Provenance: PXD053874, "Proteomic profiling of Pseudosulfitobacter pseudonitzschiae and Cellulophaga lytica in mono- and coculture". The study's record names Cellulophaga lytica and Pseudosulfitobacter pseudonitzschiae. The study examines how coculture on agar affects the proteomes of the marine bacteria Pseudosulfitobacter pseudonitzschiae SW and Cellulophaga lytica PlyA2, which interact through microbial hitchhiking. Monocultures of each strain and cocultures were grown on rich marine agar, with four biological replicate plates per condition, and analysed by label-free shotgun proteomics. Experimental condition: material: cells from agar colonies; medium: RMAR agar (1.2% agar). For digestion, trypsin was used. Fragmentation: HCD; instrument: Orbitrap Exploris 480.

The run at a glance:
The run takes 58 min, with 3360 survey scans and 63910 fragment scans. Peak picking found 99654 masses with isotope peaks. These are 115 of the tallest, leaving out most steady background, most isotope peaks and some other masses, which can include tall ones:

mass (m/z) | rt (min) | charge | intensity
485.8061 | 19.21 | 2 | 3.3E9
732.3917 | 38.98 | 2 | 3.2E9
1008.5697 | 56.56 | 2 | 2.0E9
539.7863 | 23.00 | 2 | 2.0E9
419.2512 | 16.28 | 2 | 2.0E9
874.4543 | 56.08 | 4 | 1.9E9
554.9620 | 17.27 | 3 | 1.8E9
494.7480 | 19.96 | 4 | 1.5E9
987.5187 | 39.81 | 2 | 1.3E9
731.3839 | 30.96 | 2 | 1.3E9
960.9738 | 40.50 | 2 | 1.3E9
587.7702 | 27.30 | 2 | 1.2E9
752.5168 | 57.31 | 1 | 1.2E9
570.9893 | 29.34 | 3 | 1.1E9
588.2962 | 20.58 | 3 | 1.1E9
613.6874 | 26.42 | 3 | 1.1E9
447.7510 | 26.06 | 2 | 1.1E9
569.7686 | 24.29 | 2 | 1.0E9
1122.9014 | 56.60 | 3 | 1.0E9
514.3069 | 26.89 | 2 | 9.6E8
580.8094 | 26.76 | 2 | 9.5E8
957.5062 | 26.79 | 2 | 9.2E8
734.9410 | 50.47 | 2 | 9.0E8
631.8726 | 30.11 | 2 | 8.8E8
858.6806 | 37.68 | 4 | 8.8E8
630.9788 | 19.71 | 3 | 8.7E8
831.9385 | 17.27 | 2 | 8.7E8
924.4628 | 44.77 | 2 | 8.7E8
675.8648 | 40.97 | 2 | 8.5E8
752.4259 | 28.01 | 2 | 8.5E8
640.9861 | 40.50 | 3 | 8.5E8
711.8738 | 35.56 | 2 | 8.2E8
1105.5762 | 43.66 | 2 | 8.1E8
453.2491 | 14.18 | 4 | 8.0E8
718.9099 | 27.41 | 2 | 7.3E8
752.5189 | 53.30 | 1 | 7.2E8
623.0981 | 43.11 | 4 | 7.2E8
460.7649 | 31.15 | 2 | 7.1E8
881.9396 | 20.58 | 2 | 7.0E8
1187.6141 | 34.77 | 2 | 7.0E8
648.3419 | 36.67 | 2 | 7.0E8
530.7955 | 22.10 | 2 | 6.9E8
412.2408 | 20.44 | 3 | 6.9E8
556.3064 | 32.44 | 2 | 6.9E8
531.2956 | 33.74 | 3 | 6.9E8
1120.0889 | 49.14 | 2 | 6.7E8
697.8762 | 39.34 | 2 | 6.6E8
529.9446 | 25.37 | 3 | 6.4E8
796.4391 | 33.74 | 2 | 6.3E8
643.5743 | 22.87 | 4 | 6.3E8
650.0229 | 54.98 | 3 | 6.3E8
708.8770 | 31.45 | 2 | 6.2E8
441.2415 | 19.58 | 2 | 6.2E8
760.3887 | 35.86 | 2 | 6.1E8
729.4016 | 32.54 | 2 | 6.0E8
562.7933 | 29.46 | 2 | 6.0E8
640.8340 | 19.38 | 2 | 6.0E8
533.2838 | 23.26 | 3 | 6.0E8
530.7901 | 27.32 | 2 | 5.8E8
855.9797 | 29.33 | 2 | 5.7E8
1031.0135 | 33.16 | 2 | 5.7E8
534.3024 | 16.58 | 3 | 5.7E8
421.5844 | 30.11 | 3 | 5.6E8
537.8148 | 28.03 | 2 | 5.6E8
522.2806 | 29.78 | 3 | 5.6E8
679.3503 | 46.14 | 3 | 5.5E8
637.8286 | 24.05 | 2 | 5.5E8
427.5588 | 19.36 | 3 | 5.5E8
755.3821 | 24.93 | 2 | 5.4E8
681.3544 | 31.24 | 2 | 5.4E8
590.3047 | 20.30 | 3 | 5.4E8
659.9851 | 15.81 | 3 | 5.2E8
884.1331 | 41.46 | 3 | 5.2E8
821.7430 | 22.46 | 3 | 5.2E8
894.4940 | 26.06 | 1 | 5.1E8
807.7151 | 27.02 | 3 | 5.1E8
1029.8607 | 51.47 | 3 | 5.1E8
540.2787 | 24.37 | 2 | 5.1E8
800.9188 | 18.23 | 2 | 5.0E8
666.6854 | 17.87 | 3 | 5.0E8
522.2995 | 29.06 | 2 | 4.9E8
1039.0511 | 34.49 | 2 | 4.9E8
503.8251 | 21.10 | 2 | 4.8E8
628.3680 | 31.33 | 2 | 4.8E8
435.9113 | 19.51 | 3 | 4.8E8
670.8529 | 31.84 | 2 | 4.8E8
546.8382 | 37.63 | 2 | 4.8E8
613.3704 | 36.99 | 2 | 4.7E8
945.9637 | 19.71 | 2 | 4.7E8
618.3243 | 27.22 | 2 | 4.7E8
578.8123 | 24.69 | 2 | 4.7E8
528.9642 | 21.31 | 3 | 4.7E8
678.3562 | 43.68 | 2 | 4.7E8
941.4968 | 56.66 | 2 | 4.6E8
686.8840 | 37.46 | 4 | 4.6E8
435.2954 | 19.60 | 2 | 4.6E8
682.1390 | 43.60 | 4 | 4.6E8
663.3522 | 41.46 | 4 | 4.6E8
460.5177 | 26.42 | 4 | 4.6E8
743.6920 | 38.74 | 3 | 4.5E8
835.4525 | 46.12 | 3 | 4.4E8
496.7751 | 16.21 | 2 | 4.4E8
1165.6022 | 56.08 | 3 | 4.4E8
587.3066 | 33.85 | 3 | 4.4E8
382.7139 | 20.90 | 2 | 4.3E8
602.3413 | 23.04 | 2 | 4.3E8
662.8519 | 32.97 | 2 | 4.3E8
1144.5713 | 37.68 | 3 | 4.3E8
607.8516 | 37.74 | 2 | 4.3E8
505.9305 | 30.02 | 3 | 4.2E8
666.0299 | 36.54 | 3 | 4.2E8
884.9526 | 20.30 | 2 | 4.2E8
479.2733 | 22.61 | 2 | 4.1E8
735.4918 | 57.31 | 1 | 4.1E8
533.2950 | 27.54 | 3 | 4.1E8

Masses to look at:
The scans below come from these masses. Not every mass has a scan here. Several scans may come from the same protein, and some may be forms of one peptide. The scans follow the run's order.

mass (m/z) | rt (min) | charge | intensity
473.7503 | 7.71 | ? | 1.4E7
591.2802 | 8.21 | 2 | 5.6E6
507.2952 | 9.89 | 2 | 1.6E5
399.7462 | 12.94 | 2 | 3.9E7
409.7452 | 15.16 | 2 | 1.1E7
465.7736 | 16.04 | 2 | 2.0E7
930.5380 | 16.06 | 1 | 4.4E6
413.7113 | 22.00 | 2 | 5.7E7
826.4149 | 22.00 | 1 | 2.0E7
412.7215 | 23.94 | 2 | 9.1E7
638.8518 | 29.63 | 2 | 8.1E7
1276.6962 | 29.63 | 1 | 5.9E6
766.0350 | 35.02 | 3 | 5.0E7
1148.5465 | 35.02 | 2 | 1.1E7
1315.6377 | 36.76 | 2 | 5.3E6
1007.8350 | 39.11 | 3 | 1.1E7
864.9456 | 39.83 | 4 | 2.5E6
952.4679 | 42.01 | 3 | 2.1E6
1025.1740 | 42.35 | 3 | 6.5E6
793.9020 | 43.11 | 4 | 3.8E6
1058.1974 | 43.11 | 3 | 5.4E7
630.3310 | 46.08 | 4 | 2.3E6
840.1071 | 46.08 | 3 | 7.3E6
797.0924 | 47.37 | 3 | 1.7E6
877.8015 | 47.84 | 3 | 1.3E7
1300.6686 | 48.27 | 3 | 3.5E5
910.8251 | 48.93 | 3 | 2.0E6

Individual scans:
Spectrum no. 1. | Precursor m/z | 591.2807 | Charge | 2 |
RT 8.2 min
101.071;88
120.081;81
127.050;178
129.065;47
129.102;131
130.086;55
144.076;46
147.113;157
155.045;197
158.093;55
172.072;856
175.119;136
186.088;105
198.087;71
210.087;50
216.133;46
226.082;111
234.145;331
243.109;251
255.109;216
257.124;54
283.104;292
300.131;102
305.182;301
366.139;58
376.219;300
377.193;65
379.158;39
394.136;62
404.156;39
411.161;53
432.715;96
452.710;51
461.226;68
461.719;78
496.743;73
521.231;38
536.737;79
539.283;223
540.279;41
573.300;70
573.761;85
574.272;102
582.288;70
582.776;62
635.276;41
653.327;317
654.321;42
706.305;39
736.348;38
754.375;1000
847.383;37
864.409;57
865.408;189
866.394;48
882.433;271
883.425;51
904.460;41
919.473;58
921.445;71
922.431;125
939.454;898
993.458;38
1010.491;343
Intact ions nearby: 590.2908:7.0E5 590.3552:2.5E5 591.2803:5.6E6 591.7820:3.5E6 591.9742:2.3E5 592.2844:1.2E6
Top candidate: GNAGQTNYAASK
Assignment confidence: confident
From: 3-oxoacyl-[acyl-carrier-protein] reductase (Celly_2962, F0RCP7)
Identified fragments:
ion	m/z
y1 +K	147.11
y2 +S	234.15
y3 +A	305.18
y4 +A	376.22
y5 +Y	539.28
y6 +N	653.33
y7 +T	754.38
y8 +Q	882.43
y9 +G	939.45
y10 +A	1010.49
b2 +GN	172.07
b3 +A	243.11
b4 +G	300.13
y1-H2O	129.10
y1-NH3	130.09
y2-H2O	216.13
y8-NH3	865.41
y8-H2O++	432.72
y9-H2O	921.45
y9-NH3	922.43
y9-H2O++	461.23
y9-NH3++	461.72
y10-NH3	993.46
y10-H2O++	496.74
b2-NH3	155.05
b3-NH3	226.08
b4-NH3	283.10
b5-NH3	411.16
a2	144.08
AG internal	129.07
NA-CO internal	158.09
NA internal	186.09
AGQ internal	257.12
imm Q	101.07

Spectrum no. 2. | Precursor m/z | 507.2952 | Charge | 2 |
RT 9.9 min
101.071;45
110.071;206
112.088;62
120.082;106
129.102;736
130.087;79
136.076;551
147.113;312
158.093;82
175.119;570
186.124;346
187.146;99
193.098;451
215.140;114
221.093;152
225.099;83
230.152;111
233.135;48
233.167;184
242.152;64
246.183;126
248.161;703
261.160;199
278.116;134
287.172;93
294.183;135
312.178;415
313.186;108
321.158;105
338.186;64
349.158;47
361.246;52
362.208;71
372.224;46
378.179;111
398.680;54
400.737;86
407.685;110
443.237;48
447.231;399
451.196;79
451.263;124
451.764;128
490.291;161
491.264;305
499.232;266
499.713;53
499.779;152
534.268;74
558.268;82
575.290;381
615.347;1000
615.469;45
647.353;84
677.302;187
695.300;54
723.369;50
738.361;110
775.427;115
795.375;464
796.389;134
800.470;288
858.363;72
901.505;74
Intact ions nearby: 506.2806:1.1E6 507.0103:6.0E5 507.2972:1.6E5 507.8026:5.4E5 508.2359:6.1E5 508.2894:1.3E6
Top candidate: no reliable match

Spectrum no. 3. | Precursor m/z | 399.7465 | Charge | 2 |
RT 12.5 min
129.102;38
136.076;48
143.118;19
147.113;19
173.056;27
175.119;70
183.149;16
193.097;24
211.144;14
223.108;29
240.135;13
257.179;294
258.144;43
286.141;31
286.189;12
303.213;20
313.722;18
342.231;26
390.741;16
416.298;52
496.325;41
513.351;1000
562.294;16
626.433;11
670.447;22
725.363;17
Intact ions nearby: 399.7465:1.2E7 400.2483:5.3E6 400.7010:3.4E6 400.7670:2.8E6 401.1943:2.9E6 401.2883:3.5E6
Top candidate: DGIPLKR
Assignment confidence: confident
From: 3-oxoacyl-[acyl-carrier-protein] reductase (Celly_2962, F0RCP7)
Identified fragments:
ion	m/z
y1 +R	175.12
y2 +K	303.21
y3 +L	416.30
y4 +P	513.35
y4++	257.18
y5 +I	626.43
y5++	313.72
y6++ +G	342.23
b2 +DG	173.06
b3 +I	286.14
y2-NH3	286.19
y4-NH3	496.33
a3	258.14
precursor-H2O++	390.74
IP-CO internal	183.15
IP internal	211.14

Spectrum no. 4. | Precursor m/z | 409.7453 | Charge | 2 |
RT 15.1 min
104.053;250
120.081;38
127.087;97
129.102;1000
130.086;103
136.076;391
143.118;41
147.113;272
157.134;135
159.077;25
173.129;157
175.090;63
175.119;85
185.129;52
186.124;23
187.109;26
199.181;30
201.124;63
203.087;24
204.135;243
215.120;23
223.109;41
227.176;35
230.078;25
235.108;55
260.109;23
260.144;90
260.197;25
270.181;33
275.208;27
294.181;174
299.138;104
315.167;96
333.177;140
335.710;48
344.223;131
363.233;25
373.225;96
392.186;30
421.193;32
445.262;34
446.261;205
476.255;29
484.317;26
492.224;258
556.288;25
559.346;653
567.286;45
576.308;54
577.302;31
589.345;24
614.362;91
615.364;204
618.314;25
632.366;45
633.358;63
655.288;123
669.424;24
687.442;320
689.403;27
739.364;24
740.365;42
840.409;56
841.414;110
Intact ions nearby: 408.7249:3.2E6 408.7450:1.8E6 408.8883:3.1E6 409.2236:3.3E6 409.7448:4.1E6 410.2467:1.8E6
Top candidate: MKLLEGK
Assignment confidence: confident
From: 3-oxoacyl-[acyl-carrier-protein] reductase (Celly_2962, F0RCP7)
Identified fragments:
ion	m/z
y1 +K	147.11
y2 +G	204.14
y3 +E	333.18
y4 +L	446.26
y5 +L	559.35
y6 +K	687.44
y6++	344.22
b2 +MK	260.14
b3 +L	373.23
y1-H2O	129.10
y1-NH3	130.09
y2-H2O	186.12
y2-NH3	187.11
y3-H2O	315.17
y4-NH3++	215.12
y6-H2O	669.42
y6-NH3++	335.71
LL-CO internal	199.18
LL internal	227.18
KLLE internal	484.32
imm M	104.05

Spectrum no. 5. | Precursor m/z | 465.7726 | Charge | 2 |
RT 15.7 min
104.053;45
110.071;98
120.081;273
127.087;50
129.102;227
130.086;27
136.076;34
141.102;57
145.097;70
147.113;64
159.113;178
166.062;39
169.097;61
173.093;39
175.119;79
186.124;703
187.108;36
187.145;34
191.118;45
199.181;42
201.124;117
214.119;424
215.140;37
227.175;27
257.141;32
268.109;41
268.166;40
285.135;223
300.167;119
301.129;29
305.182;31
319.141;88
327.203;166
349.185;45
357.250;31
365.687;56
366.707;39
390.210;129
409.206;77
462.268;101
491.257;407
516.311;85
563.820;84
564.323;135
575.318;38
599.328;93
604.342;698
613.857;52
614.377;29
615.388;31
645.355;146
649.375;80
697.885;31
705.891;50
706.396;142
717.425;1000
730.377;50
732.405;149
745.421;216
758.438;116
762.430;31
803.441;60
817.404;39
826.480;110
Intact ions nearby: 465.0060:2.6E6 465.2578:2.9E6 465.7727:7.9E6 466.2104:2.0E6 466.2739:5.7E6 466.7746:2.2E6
Top candidate: NVIITGASR
Assignment confidence: confident
From: 3-oxoacyl-[acyl-carrier-protein] reductase (Celly_2962, F0RCP7)
Identified fragments:
ion	m/z
y1 +R	175.12
y4 +GAS	390.21
y5 +T	491.26
y6 +I	604.34
y7 +I	717.43
b2 +NV	214.12
b3 +I	327.20
a2	186.12
IT-CO internal	187.15
II-CO internal	199.18
IT internal	215.14
II internal	227.18

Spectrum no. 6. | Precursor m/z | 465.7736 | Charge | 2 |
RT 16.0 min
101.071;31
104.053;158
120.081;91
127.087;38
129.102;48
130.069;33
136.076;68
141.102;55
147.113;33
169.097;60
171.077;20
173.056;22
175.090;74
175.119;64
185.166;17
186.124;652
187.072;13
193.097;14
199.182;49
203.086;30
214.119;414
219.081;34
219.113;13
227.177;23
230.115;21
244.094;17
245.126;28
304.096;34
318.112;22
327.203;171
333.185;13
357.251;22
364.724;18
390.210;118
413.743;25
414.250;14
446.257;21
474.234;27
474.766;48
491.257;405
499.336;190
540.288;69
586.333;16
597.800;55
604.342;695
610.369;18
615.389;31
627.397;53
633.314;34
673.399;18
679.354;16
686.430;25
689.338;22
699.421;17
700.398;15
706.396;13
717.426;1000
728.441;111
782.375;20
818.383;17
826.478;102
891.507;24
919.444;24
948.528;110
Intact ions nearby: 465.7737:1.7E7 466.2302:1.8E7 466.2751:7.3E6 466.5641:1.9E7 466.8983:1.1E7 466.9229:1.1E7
The same precursor as scan 5 and at about the same time. Shared peaks include scan 5's b2, b3, y1, y4, y5, y6 and y7.
Top candidate: NVIITGASR
Assignment confidence: confident
From: 3-oxoacyl-[acyl-carrier-protein] reductase (Celly_2962, F0RCP7)
Identified fragments:
ion	m/z
y1 +R	175.12
y3 +AS	333.19
y4 +G	390.21
y5 +T	491.26
y6 +I	604.34
y7 +I	717.43
b2 +NV	214.12
b3 +I	327.20
y2-NH3	245.13
y5-NH3	474.23
y6-H2O	586.33
y7-H2O	699.42
y7-NH3	700.40
a2	186.12
II-CO internal	199.18
II internal	227.18
TGA internal	230.12

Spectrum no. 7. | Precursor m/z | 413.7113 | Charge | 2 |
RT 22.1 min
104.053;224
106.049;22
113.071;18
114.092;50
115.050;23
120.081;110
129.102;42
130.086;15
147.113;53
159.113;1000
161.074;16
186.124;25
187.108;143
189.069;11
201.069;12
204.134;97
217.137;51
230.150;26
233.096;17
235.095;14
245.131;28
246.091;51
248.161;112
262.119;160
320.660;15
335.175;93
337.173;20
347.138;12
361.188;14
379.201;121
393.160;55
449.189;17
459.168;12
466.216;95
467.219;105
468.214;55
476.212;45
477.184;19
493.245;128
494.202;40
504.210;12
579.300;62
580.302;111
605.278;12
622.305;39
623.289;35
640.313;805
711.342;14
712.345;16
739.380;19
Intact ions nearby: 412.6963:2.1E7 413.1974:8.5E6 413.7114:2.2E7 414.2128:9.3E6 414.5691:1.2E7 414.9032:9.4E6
Top candidate: SVFNMTK
Assignment confidence: confident
From: 3-oxoacyl-[acyl-carrier-protein] reductase (Celly_2962, F0RCP7)
Identified fragments:
ion	m/z
y1 +K	147.11
y2 +T	248.16
y3 +M	379.20
y4 +N	493.25
y5 +F	640.31
y5++	320.66
y6 +V	739.38
b2 +SV	187.11
y1-H2O	129.10
y1-NH3	130.09
y2-H2O	230.15
y3-H2O	361.19
y4-NH3	476.21
y5-H2O	622.31
y5-NH3	623.29
a2	159.11
MT internal	233.10
FN internal	262.12
NMT internal	347.14
FNM internal	393.16
imm M	104.05
imm F	120.08
Probably co-isolated: GGMIMMGK, 2+, precursor 412.70. Ions: b2 115.05, y2 204.13, b3 246.09, y3 335.18, y4 466.22, y5 579.30

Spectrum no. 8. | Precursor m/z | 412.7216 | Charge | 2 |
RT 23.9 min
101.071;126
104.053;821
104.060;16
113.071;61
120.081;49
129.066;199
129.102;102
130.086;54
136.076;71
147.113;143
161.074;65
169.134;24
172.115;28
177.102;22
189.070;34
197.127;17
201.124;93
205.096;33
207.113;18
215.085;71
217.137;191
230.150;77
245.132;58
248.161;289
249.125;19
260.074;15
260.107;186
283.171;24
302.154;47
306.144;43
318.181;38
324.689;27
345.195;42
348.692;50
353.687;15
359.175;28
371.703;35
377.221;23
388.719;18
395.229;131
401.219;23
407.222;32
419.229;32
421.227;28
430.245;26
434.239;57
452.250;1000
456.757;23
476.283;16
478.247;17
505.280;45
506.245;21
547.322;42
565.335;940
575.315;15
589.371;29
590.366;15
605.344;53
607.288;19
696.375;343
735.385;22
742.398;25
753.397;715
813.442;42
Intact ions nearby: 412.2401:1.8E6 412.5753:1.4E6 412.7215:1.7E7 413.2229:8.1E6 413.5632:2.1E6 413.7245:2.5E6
Top candidate: AGMIGFTK
Assignment confidence: confident
From: 3-oxoacyl-[acyl-carrier-protein] reductase (Celly_2962, F0RCP7)
Identified fragments:
ion	m/z
y1 +K	147.11
y2 +T	248.16
y3 +F	395.23
y4 +G	452.25
y5 +I	565.34
y5++	283.17
y6 +M	696.38
y6++	348.69
y7 +G	753.40
b2 +AG	129.07
b3 +M	260.11
y1-H2O	129.10
y1-NH3	130.09
y2-H2O	230.15
y3-H2O	377.22
y4-H2O	434.24
y5-H2O	547.32
y7-H2O	735.39
a2	101.07
GM-CO internal	161.07
GF-CO internal	177.10
GM internal	189.07
GF internal	205.10
MI-CO internal	217.14
MI internal	245.13
FT internal	249.13
GMI internal	302.15
GFT internal	306.14
IGF internal	318.18
GMIG internal	359.18
IGFT internal	419.23
imm M	104.05
imm F	120.08

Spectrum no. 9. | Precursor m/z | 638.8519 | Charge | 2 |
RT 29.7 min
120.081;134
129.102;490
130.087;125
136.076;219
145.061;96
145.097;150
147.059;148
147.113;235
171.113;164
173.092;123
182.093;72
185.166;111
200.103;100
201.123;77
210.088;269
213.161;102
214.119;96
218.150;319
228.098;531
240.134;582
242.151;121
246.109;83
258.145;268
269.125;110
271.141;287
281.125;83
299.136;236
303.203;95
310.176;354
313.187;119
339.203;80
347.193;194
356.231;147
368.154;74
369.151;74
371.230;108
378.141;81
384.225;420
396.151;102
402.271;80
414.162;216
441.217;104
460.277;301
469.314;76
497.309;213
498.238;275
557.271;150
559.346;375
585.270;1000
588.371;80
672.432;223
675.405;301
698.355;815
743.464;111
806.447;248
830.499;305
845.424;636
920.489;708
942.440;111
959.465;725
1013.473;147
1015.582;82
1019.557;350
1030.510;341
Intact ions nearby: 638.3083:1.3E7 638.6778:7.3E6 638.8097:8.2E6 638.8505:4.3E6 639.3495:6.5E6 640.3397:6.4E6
Top candidate: GSIVNMSSVVGVK
Assignment confidence: confident
From: 3-oxoacyl-[acyl-carrier-protein] reductase (Celly_2962, F0RCP7)
Identified fragments:
ion	m/z
y1 +K	147.11
y3 +GV	303.20
y4 +V	402.27
y6 +SV	588.37
y7 +S	675.41
y8 +M	806.45
y9 +N	920.49
y10 +V	1019.56
b2 +GS	145.06
b3 +I	258.15
y1-H2O	129.10
y1-NH3	130.09
b3-H2O	240.13
b4-H2O	339.20
b6-NH3	585.27
Probably co-isolated: GSTANFISGMYK, 2+, precursor 638.31. Ions: b3 246.11, y2 310.18, y3 441.22, y4 498.24, y6 698.36, y7 845.42, y8 959.47, y9 1030.51

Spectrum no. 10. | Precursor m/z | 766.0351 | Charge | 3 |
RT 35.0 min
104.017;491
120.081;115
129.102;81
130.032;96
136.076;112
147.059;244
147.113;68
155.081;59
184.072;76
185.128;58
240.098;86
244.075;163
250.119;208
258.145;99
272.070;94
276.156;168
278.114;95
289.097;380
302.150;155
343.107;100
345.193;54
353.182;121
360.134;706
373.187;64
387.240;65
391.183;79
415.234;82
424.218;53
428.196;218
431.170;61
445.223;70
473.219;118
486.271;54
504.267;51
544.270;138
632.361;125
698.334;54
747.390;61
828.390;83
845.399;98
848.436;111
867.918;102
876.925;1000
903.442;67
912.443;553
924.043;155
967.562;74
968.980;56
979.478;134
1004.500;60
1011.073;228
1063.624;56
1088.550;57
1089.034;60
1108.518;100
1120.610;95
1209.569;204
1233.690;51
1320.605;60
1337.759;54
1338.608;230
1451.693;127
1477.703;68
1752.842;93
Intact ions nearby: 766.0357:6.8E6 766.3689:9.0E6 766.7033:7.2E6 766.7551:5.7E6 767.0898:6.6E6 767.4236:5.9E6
Top candidate: C[+71.0371]NAIAPGFIETEMTDKLDEK
Assignment confidence: probable
From: 3-oxoacyl-[acyl-carrier-protein] reductase (Celly_2962, F0RCP7)
Identified fragments:
ion	m/z
y1 +K	147.11
y2 +E	276.16
y3 +D	391.18
y4 +L	504.27
y5 +K	632.36
y6 +D	747.39
y7 +T	848.44
y8 +M	979.48
y9 +E	1108.52
y10 +T	1209.57
y11 +E	1338.61
y12 +I	1451.69
y14++ +GF	828.39
y15 +P	1752.84
y15++	876.93
y16++ +A	912.44
y17++ +I	968.98
y18++ +A	1004.50
b2 +C[+71.0371]N	289.10
b3 +A	360.13
b4 +I	473.22
b7 +APG	698.33
b8 +F	845.40
y1-H2O	129.10
y2-H2O	258.15
y11-H2O	1320.61
y15-H2O++	867.92
y16-H2O++	903.44
b2-NH3	272.07
b3-NH3	343.11
a1	147.06
a4	445.22
PG internal	155.08
AI internal	185.13
PGF internal	302.15
APGF internal	373.19
PGFI internal	415.23
imm F	120.08

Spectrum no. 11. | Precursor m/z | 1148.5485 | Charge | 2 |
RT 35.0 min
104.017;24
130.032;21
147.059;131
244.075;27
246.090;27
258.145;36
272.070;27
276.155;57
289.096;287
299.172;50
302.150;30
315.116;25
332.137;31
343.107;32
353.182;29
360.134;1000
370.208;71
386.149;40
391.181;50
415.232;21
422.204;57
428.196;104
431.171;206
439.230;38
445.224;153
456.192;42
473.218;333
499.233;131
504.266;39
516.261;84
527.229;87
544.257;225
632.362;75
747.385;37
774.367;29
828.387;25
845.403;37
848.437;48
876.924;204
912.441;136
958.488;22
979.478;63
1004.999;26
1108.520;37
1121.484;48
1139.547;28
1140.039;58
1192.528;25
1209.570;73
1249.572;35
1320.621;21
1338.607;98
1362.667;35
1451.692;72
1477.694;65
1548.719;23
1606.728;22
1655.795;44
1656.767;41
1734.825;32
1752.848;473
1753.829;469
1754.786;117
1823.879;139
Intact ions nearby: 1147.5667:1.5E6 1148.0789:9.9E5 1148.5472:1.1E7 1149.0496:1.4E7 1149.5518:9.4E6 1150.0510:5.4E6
Same neutral mass as scan 10, in a different charge state and at about the same time. Recurring here: that scan's y9, y10, y11, y12, y14++, y15, y15++ and y16++.
Top candidate: C[+71.0371]NAIAPGFIETEMTDKLDEK
Assignment confidence: probable
From: 3-oxoacyl-[acyl-carrier-protein] reductase (Celly_2962, F0RCP7)
Identified fragments:
ion	m/z
y2 +EK	276.16
y3 +D	391.18
y4 +L	504.27
y5 +K	632.36
y6 +D	747.39
y7 +T	848.44
y8 +M	979.48
y9 +E	1108.52
y10 +T	1209.57
y11 +E	1338.61
y12 +I	1451.69
y14 +GF	1655.80
y14++	828.39
y15 +P	1752.85
y15++	876.92
y16 +A	1823.88
y16++	912.44
b2 +C[+71.0371]N	289.10
b3 +A	360.13
b4 +I	473.22
b5 +A	544.26
b8 +PGF	845.40
b9 +I	958.49
y2-H2O	258.15
y10-NH3	1192.53
y15-H2O	1734.83
b2-NH3	272.07
b3-NH3	343.11
b4-NH3	456.19
b5-NH3	527.23
a1	147.06
a3	332.14
a4	445.22
a5	516.26
precursor-H2O++	1139.55
precursor-NH3++	1140.04
NAI internal	299.17
PGF internal	302.15
NAIA internal	370.21
PGFI internal	415.23

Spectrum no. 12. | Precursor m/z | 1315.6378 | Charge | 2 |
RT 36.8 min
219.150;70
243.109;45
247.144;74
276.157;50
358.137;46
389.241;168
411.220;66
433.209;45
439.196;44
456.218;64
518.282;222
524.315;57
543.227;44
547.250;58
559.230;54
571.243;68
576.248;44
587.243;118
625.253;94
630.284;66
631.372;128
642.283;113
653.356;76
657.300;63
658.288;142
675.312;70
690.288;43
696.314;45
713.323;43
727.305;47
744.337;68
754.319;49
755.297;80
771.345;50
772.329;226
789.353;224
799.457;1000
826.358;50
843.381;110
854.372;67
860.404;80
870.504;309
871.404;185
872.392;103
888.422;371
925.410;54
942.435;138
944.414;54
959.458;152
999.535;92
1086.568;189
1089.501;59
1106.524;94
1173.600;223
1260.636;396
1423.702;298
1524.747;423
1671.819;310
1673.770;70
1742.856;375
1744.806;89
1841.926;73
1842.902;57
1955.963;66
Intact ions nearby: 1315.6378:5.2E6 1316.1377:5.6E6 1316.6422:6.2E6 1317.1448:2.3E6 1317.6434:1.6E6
Top candidate: VFADNGANVAFTYSSSEAPALELEK
Assignment confidence: confident
From: 3-oxoacyl-[acyl-carrier-protein] reductase (Celly_2962, F0RCP7)
Identified fragments:
ion	m/z
y2 +EK	276.16
y3 +L	389.24
y4 +E	518.28
y5 +L	631.37
y7 +PA	799.46
y8 +A	870.50
y9 +E	999.54
y10 +S	1086.57
y11 +S	1173.60
y12 +S	1260.64
y13 +Y	1423.70
y14 +T	1524.75
y15 +F	1671.82
y16 +A	1742.86
y17 +V	1841.93
y18 +N	1955.96
b2 +VF	247.14
b4 +AD	433.21
b5 +N	547.25
b7 +GA	675.31
b8 +N	789.35
b9 +V	888.42
b10 +A	959.46
b11 +F	1106.52
b6-NH3	587.24
b7-H2O	657.30
b7-NH3	658.29
b8-H2O	771.35
b8-NH3	772.33
b9-NH3	871.40
b10-NH3	942.44
b11-NH3	1089.50
a2	219.15
NGA internal	243.11
ADNG internal	358.14
PALELE internal	653.36

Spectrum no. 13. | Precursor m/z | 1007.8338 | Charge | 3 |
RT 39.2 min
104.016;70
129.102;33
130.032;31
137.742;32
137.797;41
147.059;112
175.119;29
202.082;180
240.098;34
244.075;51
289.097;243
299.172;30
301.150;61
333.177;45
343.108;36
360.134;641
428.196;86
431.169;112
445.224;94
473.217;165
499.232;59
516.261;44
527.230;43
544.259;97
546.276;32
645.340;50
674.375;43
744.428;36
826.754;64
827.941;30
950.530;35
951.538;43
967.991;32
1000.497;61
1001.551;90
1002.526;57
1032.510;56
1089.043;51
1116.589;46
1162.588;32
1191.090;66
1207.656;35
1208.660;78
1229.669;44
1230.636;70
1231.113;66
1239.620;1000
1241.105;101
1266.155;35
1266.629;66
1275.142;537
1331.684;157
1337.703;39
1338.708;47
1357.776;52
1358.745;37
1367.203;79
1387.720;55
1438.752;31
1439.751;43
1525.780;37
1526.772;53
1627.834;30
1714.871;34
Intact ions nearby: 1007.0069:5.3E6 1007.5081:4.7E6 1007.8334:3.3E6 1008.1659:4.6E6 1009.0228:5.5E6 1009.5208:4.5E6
Relative to scan 10, this peptide measures about 725.40 Da heavier. Shared peaks include scan 10's b2, b3 and b4. Shifted by that mass, divided by the ion's charge: scan 10's y2 to 1001.55 (y8 here), y3 to 1116.59 (y9 here), y4 to 1229.67 (y10 here), y5 to 1357.78 (y11 here), y14++ to 1191.09 (y20++ here).
Top candidate: C[+71.0371]NAIAPGFIETEMTDKLDEKVVQGWR
Assignment confidence: probable
From: 3-oxoacyl-[acyl-carrier-protein] reductase (Celly_2962, F0RCP7)
Identified fragments:
ion	m/z
y1 +R	175.12
y4 +QGW	546.28
y5 +V	645.34
y6 +V	744.43
y8 +EK	1001.55
y9 +D	1116.59
y10 +L	1229.67
y11 +K	1357.78
y16++	967.99
y17++ +E	1032.51
y18++ +I	1089.04
y19++ +F	1162.59
y20++ +G	1191.09
y21++ +P	1239.62
y22++ +A	1275.14
y23++ +I	1331.68
y24++ +A	1367.20
b2 +C[+71.0371]N	289.10
b3 +A	360.13
b4 +I	473.22
b5 +A	544.26
y21-H2O++	1230.64
y21-NH3++	1231.11
y22-H2O++	1266.16
y22-NH3++	1266.63
b3-NH3	343.11
b5-NH3	527.23
a1	147.06
a4	445.22
a5	516.26
NAI internal	299.17
Probably co-isolated: SNVSTSTEGSLYIDLIDAK, 2+, precursor 1007.01. Ions: b2 202.08, b3 301.15, y3 333.18, y6 674.38, y11 1207.66

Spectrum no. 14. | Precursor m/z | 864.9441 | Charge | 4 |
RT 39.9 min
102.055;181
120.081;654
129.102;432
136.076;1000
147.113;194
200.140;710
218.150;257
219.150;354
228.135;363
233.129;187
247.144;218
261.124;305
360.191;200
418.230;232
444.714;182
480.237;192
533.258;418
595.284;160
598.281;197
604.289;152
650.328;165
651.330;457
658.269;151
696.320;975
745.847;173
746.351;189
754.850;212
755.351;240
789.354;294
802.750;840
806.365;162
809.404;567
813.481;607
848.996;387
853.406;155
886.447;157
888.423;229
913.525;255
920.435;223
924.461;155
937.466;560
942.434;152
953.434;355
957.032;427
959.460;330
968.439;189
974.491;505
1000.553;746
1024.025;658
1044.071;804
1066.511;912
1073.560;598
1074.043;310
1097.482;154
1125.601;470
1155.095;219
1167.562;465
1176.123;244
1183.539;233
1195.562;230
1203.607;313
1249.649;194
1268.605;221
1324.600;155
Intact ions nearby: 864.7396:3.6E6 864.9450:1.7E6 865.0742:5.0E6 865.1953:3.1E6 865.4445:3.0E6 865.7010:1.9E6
Relative to scan 12, the neutral mass is about 826.49 Da heavier. Shared peaks include scan 12's b2, b8, b9 and b10.
Top candidate: VFADNGANVAFTYSSSEAPALELEKELTAKGVK
Assignment confidence: probable
From: 3-oxoacyl-[acyl-carrier-protein] reductase (Celly_2962, F0RCP7)
Identified fragments:
ion	m/z
y1 +K	147.11
y15++	813.48
y16++ +A	849.00
y17++ +E	913.53
y18++ +S	957.03
y19++ +S	1000.55
y20++ +S	1044.07
y21++ +Y	1125.60
y22++ +T	1176.12
y23++ +F	1249.65
b2 +VF	247.14
b8	789.35
b9 +V	888.42
b10 +A	959.46
y1-H2O	129.10
b10-NH3	942.43
a2	219.15
imm E	102.06
imm F	120.08
imm Y	136.08
Probably co-isolated: NLYDKGDFIEETTEQLYDAEAK, 3+, precursor 864.74. Ions: y2 218.15, b2 228.14, y4 418.23, y5 533.26, y6 696.32, b7 806.37, y7 809.40, y8 937.47, b8 953.43, y9 1066.51, y10 1167.56, b10 1195.56, y11 1268.61, b11 1324.60

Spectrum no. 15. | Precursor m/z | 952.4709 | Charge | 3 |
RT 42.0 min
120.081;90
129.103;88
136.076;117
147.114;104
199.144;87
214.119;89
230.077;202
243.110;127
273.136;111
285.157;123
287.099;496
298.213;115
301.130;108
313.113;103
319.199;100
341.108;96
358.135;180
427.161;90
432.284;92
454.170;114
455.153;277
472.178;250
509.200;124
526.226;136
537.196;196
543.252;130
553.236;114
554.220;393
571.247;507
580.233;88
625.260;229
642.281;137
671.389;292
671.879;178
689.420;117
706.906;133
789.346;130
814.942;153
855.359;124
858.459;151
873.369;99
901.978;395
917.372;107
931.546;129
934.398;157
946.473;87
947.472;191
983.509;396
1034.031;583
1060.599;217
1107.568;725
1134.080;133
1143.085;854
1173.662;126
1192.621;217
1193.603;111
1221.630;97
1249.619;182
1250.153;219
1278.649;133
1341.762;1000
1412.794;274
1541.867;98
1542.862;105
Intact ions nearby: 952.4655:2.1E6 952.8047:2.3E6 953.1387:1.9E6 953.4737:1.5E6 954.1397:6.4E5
Top candidate: DNGANVAFTYSSSEAPALELEKELTAK
Assignment confidence: confident
From: 3-oxoacyl-[acyl-carrier-protein] reductase (Celly_2962, F0RCP7)
Identified fragments:
ion	m/z
y1 +K	147.11
y3 +TA	319.20
y4 +L	432.28
y6 +KE	689.42
y8 +LE	931.55
y9 +E	1060.60
y10 +L	1173.66
y12 +PA	1341.76
y12++	671.39
y13 +A	1412.79
y13++	706.91
y14 +E	1541.87
y15++ +S	814.94
y16++ +S	858.46
y17++ +S	901.98
y18++ +Y	983.51
y19++ +T	1034.03
y20++ +F	1107.57
y21++ +A	1143.09
y22++ +V	1192.62
y23++ +N	1249.62
b2 +DN	230.08
b3 +G	287.10
b4 +A	358.14
b5 +N	472.18
b6 +V	571.25
b7 +A	642.28
b8 +F	789.35
y1-H2O	129.10
y21-H2O++	1134.08
b4-NH3	341.11
b5-H2O	454.17
b5-NH3	455.15
b6-H2O	553.24
b6-NH3	554.22
b7-NH3	625.26
b9-NH3	873.37
a6	543.25
precursor-H2O+++	946.47
NV internal	214.12
NGA internal	243.11
ANV internal	285.16
imm F	120.08
imm Y	136.08
y14 13C	1542.86

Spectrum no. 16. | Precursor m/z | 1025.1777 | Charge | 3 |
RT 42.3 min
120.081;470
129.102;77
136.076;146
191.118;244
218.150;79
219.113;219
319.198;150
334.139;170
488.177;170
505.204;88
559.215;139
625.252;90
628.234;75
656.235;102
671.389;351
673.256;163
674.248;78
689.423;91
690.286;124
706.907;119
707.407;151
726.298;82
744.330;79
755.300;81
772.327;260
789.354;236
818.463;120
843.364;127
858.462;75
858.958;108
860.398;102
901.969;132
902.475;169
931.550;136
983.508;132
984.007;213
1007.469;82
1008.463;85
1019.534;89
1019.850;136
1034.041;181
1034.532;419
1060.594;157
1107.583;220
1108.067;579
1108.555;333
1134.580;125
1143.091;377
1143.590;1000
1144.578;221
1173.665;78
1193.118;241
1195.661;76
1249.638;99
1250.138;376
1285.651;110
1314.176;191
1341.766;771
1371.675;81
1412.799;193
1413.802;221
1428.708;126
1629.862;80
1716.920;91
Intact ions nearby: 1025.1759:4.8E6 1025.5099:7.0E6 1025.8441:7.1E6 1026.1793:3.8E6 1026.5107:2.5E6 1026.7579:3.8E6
Relative to scan 15, this peptide measures about 218.12 Da heavier. Shared peaks include that scan's y13++, y16++, y17++, y18++, y19++, y20++, y21++ and y23++. Shifted by that mass: that scan's b5 to 690.29 (b7 here), b6 to 789.35 (b8 here), b7 to 860.40 (b9 here), b8 to 1007.47 (b10 here).
Top candidate: FADNGANVAFTYSSSEAPALELEKELTAK
Assignment confidence: confident
From: 3-oxoacyl-[acyl-carrier-protein] reductase (Celly_2962, F0RCP7)
Identified fragments:
ion	m/z
y2 +AK	218.15
y3 +T	319.20
y6 +KEL	689.42
y7 +E	818.46
y8 +L	931.55
y9 +E	1060.59
y10 +L	1173.67
y12 +PA	1341.77
y12++	671.39
y13 +A	1412.80
y13++	706.91
y16++ +SSE	858.46
y17++ +S	901.97
y18++ +Y	983.51
y19++ +T	1034.04
y20++ +F	1107.58
y21++ +A	1143.09
y23++ +NV	1249.64
b2 +FA	219.11
b3 +D	334.14
b5 +NG	505.20
b7 +AN	690.29
b8 +V	789.35
b9 +A	860.40
b10 +F	1007.47
b27++	1428.71
y1-H2O	129.10
y21-NH3++	1134.58
b5-NH3	488.18
b6-NH3	559.22
b7-NH3	673.26
b8-NH3	772.33
b9-NH3	843.36
a2	191.12
imm F	120.08
imm Y	136.08
y13++ 13C	707.41
y16++ 13C	858.96
y17++ 13C	902.48
y18++ 13C	984.01
y21++ 13C	1143.59
y13 13C	1413.80

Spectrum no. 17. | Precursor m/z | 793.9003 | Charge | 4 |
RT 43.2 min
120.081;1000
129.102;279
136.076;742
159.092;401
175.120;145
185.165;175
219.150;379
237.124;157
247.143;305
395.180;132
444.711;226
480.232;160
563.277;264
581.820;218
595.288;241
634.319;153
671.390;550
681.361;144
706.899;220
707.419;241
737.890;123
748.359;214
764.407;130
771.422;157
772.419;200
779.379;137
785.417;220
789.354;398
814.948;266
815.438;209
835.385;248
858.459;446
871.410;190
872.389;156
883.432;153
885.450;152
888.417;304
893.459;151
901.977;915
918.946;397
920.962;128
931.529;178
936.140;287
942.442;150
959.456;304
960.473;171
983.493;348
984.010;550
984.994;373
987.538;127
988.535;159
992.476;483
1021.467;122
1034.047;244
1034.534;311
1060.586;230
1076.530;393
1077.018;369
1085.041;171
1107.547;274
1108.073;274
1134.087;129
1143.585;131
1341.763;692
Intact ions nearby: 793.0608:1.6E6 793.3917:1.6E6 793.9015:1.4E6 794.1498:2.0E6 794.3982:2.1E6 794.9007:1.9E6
Against scan 16, the neutral mass is about 99.06 Da heavier. Shared peaks include that scan's y9, y12, y12++, y13++, y16++, y17++, y18++ and y19++. Moved by the same mass: scan 16's b7 to 789.35 (b8 here), b8 to 888.42 (b9 here), b9 to 959.46 (b10 here).
Top candidate: VFADNGANVAFTYSSSEAPALELEKELTAK
Assignment confidence: probable
From: 3-oxoacyl-[acyl-carrier-protein] reductase (Celly_2962, F0RCP7)
Identified fragments:
ion	m/z
y8	931.53
y9 +E	1060.59
y12 +PAL	1341.76
y12++	671.39
y13++ +A	706.90
y14++ +E	771.42
y15++ +S	814.95
y16++ +S	858.46
y17++ +S	901.98
y18++ +Y	983.49
y19++ +T	1034.05
y20++ +F	1107.55
b2 +VF	247.14
b8	789.35
b9 +V	888.42
b10 +A	959.46
y1-H2O	129.10
y17-NH3++	893.46
y21-H2O++	1134.09
b9-NH3	871.41
b10-NH3	942.44
a2	219.15
imm F	120.08
imm Y	136.08

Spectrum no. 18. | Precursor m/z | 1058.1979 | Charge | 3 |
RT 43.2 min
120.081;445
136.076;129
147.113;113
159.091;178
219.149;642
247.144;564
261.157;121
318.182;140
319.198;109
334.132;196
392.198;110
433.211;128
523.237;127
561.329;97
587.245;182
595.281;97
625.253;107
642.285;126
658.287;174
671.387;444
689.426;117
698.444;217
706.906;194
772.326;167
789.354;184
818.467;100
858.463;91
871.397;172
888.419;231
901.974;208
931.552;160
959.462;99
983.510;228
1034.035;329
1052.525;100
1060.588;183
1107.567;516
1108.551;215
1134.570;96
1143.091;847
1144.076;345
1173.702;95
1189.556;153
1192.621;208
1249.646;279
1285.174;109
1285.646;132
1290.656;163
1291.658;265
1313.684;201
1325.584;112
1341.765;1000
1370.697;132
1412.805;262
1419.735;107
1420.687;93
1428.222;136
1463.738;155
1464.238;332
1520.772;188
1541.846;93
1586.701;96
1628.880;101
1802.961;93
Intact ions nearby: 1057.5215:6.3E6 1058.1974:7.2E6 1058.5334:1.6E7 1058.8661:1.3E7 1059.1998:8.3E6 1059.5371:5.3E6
Same neutral mass as scan 17, in a different charge state and at about the same time. Shared peaks include scan 17's y12, y12++, y13++, y16++, y17++, y18++, y19++ and y20++.
Top candidate: VFADNGANVAFTYSSSEAPALELEKELTAK
Assignment confidence: confident
From: 3-oxoacyl-[acyl-carrier-protein] reductase (Celly_2962, F0RCP7)
Identified fragments:
ion	m/z
y1 +K	147.11
y3 +TA	319.20
y5 +EL	561.33
y6 +K	689.43
y7 +E	818.47
y8 +L	931.55
y9 +E	1060.59
y12 +PAL	1341.77
y12++	671.39
y13 +A	1412.81
y13++	706.91
y14 +E	1541.85
y15 +S	1628.88
y16++ +S	858.46
y17 +S	1802.96
y17++	901.97
y18++ +Y	983.51
y19++ +T	1034.04
y20++ +F	1107.57
y21++ +A	1143.09
y22++ +V	1192.62
y23++ +N	1249.65
y24++ +A	1285.17
y25++ +G	1313.68
y26++ +N	1370.70
y27++ +D	1428.22
y28++ +A	1463.74
b2 +VF	247.14
b3 +A	318.18
b4 +D	433.21
b8	789.35
b9 +V	888.42
b10 +A	959.46
y21-NH3++	1134.57
b6-NH3	587.25
b7-NH3	658.29
b8-NH3	772.33
b9-NH3	871.40
b12-H2O	1189.56
a2	219.15
precursor-NH3+++	1052.53
imm F	120.08
imm Y	136.08
y28++ 13C	1464.24

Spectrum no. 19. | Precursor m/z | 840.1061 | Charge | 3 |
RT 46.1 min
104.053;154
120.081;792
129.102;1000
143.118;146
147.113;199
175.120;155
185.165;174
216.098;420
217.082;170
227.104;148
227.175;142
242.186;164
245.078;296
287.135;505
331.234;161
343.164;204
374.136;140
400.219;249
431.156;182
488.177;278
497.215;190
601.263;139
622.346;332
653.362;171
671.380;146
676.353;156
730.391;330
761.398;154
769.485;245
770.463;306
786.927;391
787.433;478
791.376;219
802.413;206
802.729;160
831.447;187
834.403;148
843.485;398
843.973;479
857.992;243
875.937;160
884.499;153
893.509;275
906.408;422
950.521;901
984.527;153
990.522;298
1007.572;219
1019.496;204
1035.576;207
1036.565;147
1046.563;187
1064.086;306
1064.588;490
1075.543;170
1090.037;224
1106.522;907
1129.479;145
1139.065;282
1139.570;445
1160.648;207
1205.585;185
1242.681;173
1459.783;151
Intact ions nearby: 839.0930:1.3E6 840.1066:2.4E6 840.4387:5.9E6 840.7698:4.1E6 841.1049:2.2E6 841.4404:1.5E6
Top candidate: EDFGGIDVLINNAGITKDNLLMR
Assignment confidence: confident
From: 3-oxoacyl-[acyl-carrier-protein] reductase (Celly_2962, F0RCP7)
Identified fragments:
ion	m/z
y1 +R	175.12
y6	761.40
y10	1160.65
y13 +NNA	1459.78
y13++	730.39
y14++ +I	786.93
y17++ +DVL	950.52
y19++ +GI	1035.58
y20++ +G	1064.09
b2 +ED	245.08
y16-NH3++	884.50
b3-H2O	374.14
b4-H2O	431.16
b5-H2O	488.18
b6-H2O	601.26
a2	217.08
DNL internal	343.16
imm M	104.05
imm F	120.08
y14++ 13C	787.43
y20++ 13C	1064.59

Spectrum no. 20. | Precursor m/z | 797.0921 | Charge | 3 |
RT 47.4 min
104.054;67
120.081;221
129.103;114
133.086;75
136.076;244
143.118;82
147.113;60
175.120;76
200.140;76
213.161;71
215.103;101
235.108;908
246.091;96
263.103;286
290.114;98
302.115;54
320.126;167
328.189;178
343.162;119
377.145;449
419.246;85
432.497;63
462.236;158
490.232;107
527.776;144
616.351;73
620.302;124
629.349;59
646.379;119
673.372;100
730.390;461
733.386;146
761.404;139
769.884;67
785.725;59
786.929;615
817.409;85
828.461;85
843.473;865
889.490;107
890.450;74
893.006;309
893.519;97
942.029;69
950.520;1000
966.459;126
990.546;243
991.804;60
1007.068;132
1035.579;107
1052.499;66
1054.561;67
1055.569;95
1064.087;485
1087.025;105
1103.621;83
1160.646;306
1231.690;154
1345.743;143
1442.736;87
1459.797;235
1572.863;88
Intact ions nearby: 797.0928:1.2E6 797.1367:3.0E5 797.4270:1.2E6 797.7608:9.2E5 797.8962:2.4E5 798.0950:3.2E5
Compared with scan 19, this peptide measures about 129.04 Da lighter. Recurring here: scan 19's y6, y10, y13, y13++, y14++, y17++, y19++ and y20++.
Top candidate: DFGGIDVLINNAGITKDNLLMR
Assignment confidence: confident
From: 3-oxoacyl-[acyl-carrier-protein] reductase (Celly_2962, F0RCP7)
Identified fragments:
ion	m/z
y1 +R	175.12
y3 +LM	419.25
y5 +NL	646.38
y6 +D	761.40
y7 +K	889.49
y8 +T	990.55
y9 +I	1103.62
y10 +G	1160.65
y11 +A	1231.69
y11++	616.35
y12 +N	1345.74
y12++	673.37
y13 +N	1459.80
y13++	730.39
y14 +I	1572.86
y14++	786.93
y15++ +L	843.47
y16++ +V	893.01
y17++ +D	950.52
y18++ +I	1007.07
y19++ +G	1035.58
y20++ +G	1064.09
b2 +DF	263.10
b3 +G	320.13
b4 +G	377.15
b5 +I	490.23
b8 +DVL	817.41
y5-NH3	629.35
y13-NH3	1442.74
y17-NH3++	942.03
y20-NH3++	1055.57
b3-H2O	302.12
a2	235.11
a5	462.24
VL internal	213.16
DV internal	215.10
IDV internal	328.19
DNL internal	343.16
imm M	104.05
imm F	120.08

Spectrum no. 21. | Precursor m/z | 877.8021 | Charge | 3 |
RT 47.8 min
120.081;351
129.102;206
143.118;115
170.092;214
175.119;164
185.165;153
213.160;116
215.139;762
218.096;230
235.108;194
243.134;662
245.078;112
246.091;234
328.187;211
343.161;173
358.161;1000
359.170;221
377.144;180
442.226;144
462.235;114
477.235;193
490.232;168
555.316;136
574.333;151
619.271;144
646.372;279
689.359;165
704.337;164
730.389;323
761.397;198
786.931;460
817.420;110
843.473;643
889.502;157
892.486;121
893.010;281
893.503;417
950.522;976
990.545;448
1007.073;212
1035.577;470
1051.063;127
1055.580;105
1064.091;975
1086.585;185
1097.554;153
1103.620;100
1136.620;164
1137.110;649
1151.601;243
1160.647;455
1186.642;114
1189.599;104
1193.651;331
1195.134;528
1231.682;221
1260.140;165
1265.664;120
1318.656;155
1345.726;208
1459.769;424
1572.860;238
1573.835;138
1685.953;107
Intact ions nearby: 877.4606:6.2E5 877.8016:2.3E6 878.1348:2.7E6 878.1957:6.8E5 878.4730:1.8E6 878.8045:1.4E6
Relative to scan 19, this peptide measures about 113.09 Da heavier. Recurring here: that scan's y6, y10, y13, y13++, y14++, y17++, y19++ and y20++. Shifted by that mass: that scan's b2 to 358.16 (b3 here).
Top candidate: LEDFGGIDVLINNAGITKDNLLMR
Assignment confidence: confident
From: 3-oxoacyl-[acyl-carrier-protein] reductase (Celly_2962, F0RCP7)
Identified fragments:
ion	m/z
y1 +R	175.12
y5	646.37
y6 +D	761.40
y7 +K	889.50
y8 +T	990.55
y9 +I	1103.62
y10 +G	1160.65
y11 +A	1231.68
y12 +N	1345.73
y13 +N	1459.77
y13++	730.39
y14 +I	1572.86
y14++	786.93
y15 +L	1685.95
y15++	843.47
y16++ +V	893.01
y17++ +D	950.52
y18++ +I	1007.07
y19++ +G	1035.58
y20++ +G	1064.09
y22++ +DF	1195.13
b2 +LE	243.13
b3 +D	358.16
b6 +FGG	619.27
y20-NH3++	1055.58
a2	215.14
VL-CO internal	185.17
VL internal	213.16
ED internal	245.08
IDV internal	328.19
DNL internal	343.16
DFGG internal	377.14
imm F	120.08

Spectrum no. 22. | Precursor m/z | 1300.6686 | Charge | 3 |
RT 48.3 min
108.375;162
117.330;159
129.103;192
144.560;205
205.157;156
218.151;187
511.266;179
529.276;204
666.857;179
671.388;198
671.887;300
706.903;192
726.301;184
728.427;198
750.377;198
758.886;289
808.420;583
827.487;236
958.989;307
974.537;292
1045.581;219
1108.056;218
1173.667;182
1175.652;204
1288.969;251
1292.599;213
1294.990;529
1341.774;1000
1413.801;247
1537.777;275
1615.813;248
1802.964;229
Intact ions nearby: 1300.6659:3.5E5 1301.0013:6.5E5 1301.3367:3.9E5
Against scan 17, this peptide measures about 727.41 Da heavier. Recurring here: that scan's y12, y12++ and y13++. Shifted by that mass: scan 17's b2 to 974.54 (b10 here), b9 to 1615.81 (b17 here).
Top candidate: GIGMGIAKVFADNGANVAFTYSSSEAPALELEKELTAK
Assignment confidence: probable
From: 3-oxoacyl-[acyl-carrier-protein] reductase (Celly_2962, F0RCP7)
Identified fragments:
ion	m/z
y2 +AK	218.15
y10	1173.67
y12 +PA	1341.77
y12++	671.39
y13++ +A	706.90
y17	1802.96
b6	529.28
b8 +AK	728.43
b9 +V	827.49
b10 +F	974.54
b11 +A	1045.58
b16++	758.89
b17 +V	1615.81
b17++	808.42
y1-H2O	129.10
b6-H2O	511.27
b16-NH3++	750.38
b20-H2O++	958.99
precursor-NH3+++	1294.99
y12++ 13C	671.89

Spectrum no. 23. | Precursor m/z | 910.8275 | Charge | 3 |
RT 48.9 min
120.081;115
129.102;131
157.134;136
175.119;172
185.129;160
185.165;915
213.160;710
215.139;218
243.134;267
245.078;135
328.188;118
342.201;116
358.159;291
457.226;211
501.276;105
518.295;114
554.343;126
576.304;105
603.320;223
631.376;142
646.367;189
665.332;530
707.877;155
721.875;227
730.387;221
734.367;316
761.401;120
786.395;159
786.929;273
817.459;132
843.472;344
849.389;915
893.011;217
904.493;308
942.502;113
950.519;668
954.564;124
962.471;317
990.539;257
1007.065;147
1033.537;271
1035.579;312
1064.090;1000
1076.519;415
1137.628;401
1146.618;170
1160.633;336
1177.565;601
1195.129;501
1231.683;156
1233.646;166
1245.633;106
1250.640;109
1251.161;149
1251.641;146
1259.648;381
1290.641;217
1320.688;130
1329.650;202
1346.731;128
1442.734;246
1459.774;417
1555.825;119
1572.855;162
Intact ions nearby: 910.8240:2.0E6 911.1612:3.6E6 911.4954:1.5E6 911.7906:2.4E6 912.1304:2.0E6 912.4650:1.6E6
Relative to scan 21, the neutral mass is about 99.08 Da heavier. Shared peaks include that scan's y14++, y15++, y16++, y17++, y18++, y19++, y20++ and y22++. Shifted by that mass: that scan's b2 to 342.20 (b3 here), b3 to 457.23 (b4 here).
Top candidate: VLEDFGGIDVLINNAGITKDNLLMR
Assignment confidence: confident
From: 3-oxoacyl-[acyl-carrier-protein] reductase (Celly_2962, F0RCP7)
Identified fragments:
ion	m/z
y1 +R	175.12
y5	646.37
y6 +D	761.40
y8 +TK	990.54
y10 +GI	1160.63
y11 +A	1231.68
y13 +NN	1459.77
y13++	730.39
y14 +I	1572.86
y14++	786.93
y15++ +L	843.47
y16++ +V	893.01
y17++ +D	950.52
y18++ +I	1007.07
y19++ +G	1035.58
y20++ +G	1064.09
y21++ +F	1137.63
y22++ +D	1195.13
y23++ +E	1259.65
b2 +VL	213.16
b3 +E	342.20
b4 +D	457.23
y13-NH3	1442.73
y13-NH3++	721.88
y14-NH3	1555.83
y23-H2O++	1250.64
y23-NH3++	1251.16
a2	185.17
IT internal	215.14
LE internal	243.13
ED internal	245.08
IDV internal	328.19
LED internal	358.16
imm F	120.08

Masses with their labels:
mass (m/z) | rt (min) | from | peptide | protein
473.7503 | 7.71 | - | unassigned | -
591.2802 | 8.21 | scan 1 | GNAGQTNYAASK | 3-oxoacyl-[acyl-carrier-protein] reductase (F0RCP7)
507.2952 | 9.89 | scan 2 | unassigned | -
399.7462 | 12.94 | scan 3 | DGIPLKR | 3-oxoacyl-[acyl-carrier-protein] reductase (F0RCP7)
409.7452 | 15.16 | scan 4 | MKLLEGK | 3-oxoacyl-[acyl-carrier-protein] reductase (F0RCP7)
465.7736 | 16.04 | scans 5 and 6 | NVIITGASR | 3-oxoacyl-[acyl-carrier-protein] reductase (F0RCP7)
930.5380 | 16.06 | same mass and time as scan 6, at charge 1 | NVIITGASR | 3-oxoacyl-[acyl-carrier-protein] reductase (F0RCP7)
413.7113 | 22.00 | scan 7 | SVFNMTK | 3-oxoacyl-[acyl-carrier-protein] reductase (F0RCP7)
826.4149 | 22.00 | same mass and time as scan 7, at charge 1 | SVFNMTK | 3-oxoacyl-[acyl-carrier-protein] reductase (F0RCP7)
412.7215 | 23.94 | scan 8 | AGMIGFTK | 3-oxoacyl-[acyl-carrier-protein] reductase (F0RCP7)
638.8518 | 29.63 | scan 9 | GSIVNMSSVVGVK | 3-oxoacyl-[acyl-carrier-protein] reductase (F0RCP7)
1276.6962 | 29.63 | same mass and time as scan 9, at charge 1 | GSIVNMSSVVGVK | 3-oxoacyl-[acyl-carrier-protein] reductase (F0RCP7)
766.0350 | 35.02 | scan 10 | C[+71.0371]NAIAPGFIETEMTDKLDEK | 3-oxoacyl-[acyl-carrier-protein] reductase (F0RCP7)
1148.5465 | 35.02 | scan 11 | C[+71.0371]NAIAPGFIETEMTDKLDEK | 3-oxoacyl-[acyl-carrier-protein] reductase (F0RCP7)
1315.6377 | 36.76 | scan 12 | VFADNGANVAFTYSSSEAPALELEK | 3-oxoacyl-[acyl-carrier-protein] reductase (F0RCP7)
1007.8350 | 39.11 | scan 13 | C[+71.0371]NAIAPGFIETEMTDKLDEKVVQGWR | 3-oxoacyl-[acyl-carrier-protein] reductase (F0RCP7)
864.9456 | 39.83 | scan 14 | VFADNGANVAFTYSSSEAPALELEKELTAKGVK | 3-oxoacyl-[acyl-carrier-protein] reductase (F0RCP7)
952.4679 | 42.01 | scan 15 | DNGANVAFTYSSSEAPALELEKELTAK | 3-oxoacyl-[acyl-carrier-protein] reductase (F0RCP7)
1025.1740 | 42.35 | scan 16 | FADNGANVAFTYSSSEAPALELEKELTAK | 3-oxoacyl-[acyl-carrier-protein] reductase (F0RCP7)
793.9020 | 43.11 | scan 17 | VFADNGANVAFTYSSSEAPALELEKELTAK | 3-oxoacyl-[acyl-carrier-protein] reductase (F0RCP7)
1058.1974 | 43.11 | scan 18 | VFADNGANVAFTYSSSEAPALELEKELTAK | 3-oxoacyl-[acyl-carrier-protein] reductase (F0RCP7)
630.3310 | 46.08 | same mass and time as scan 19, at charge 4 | EDFGGIDVLINNAGITKDNLLMR | 3-oxoacyl-[acyl-carrier-protein] reductase (F0RCP7)
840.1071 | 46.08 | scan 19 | EDFGGIDVLINNAGITKDNLLMR | 3-oxoacyl-[acyl-carrier-protein] reductase (F0RCP7)
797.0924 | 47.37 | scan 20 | DFGGIDVLINNAGITKDNLLMR | 3-oxoacyl-[acyl-carrier-protein] reductase (F0RCP7)
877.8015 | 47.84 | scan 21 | LEDFGGIDVLINNAGITKDNLLMR | 3-oxoacyl-[acyl-carrier-protein] reductase (F0RCP7)
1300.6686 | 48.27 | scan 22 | GIGMGIAKVFADNGANVAFTYSSSEAPALELEKELTAK | 3-oxoacyl-[acyl-carrier-protein] reductase (F0RCP7)
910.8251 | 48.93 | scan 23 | VLEDFGGIDVLINNAGITKDNLLMR | 3-oxoacyl-[acyl-carrier-protein] reductase (F0RCP7)

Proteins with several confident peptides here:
- Scans 1, 3, 4, 5, 6, 7, 8, 9, 10, 11, 12, 13, 14, 15, 16, 17, 18, 19, 20, 21, 22 and 23: 19 peptides of 3-oxoacyl-[acyl-carrier-protein] reductase (Celly_2962, F0RCP7). These scans cover residues 1-57, 78-102, 118-124, 136-168 and 181-213 of its 248 residues.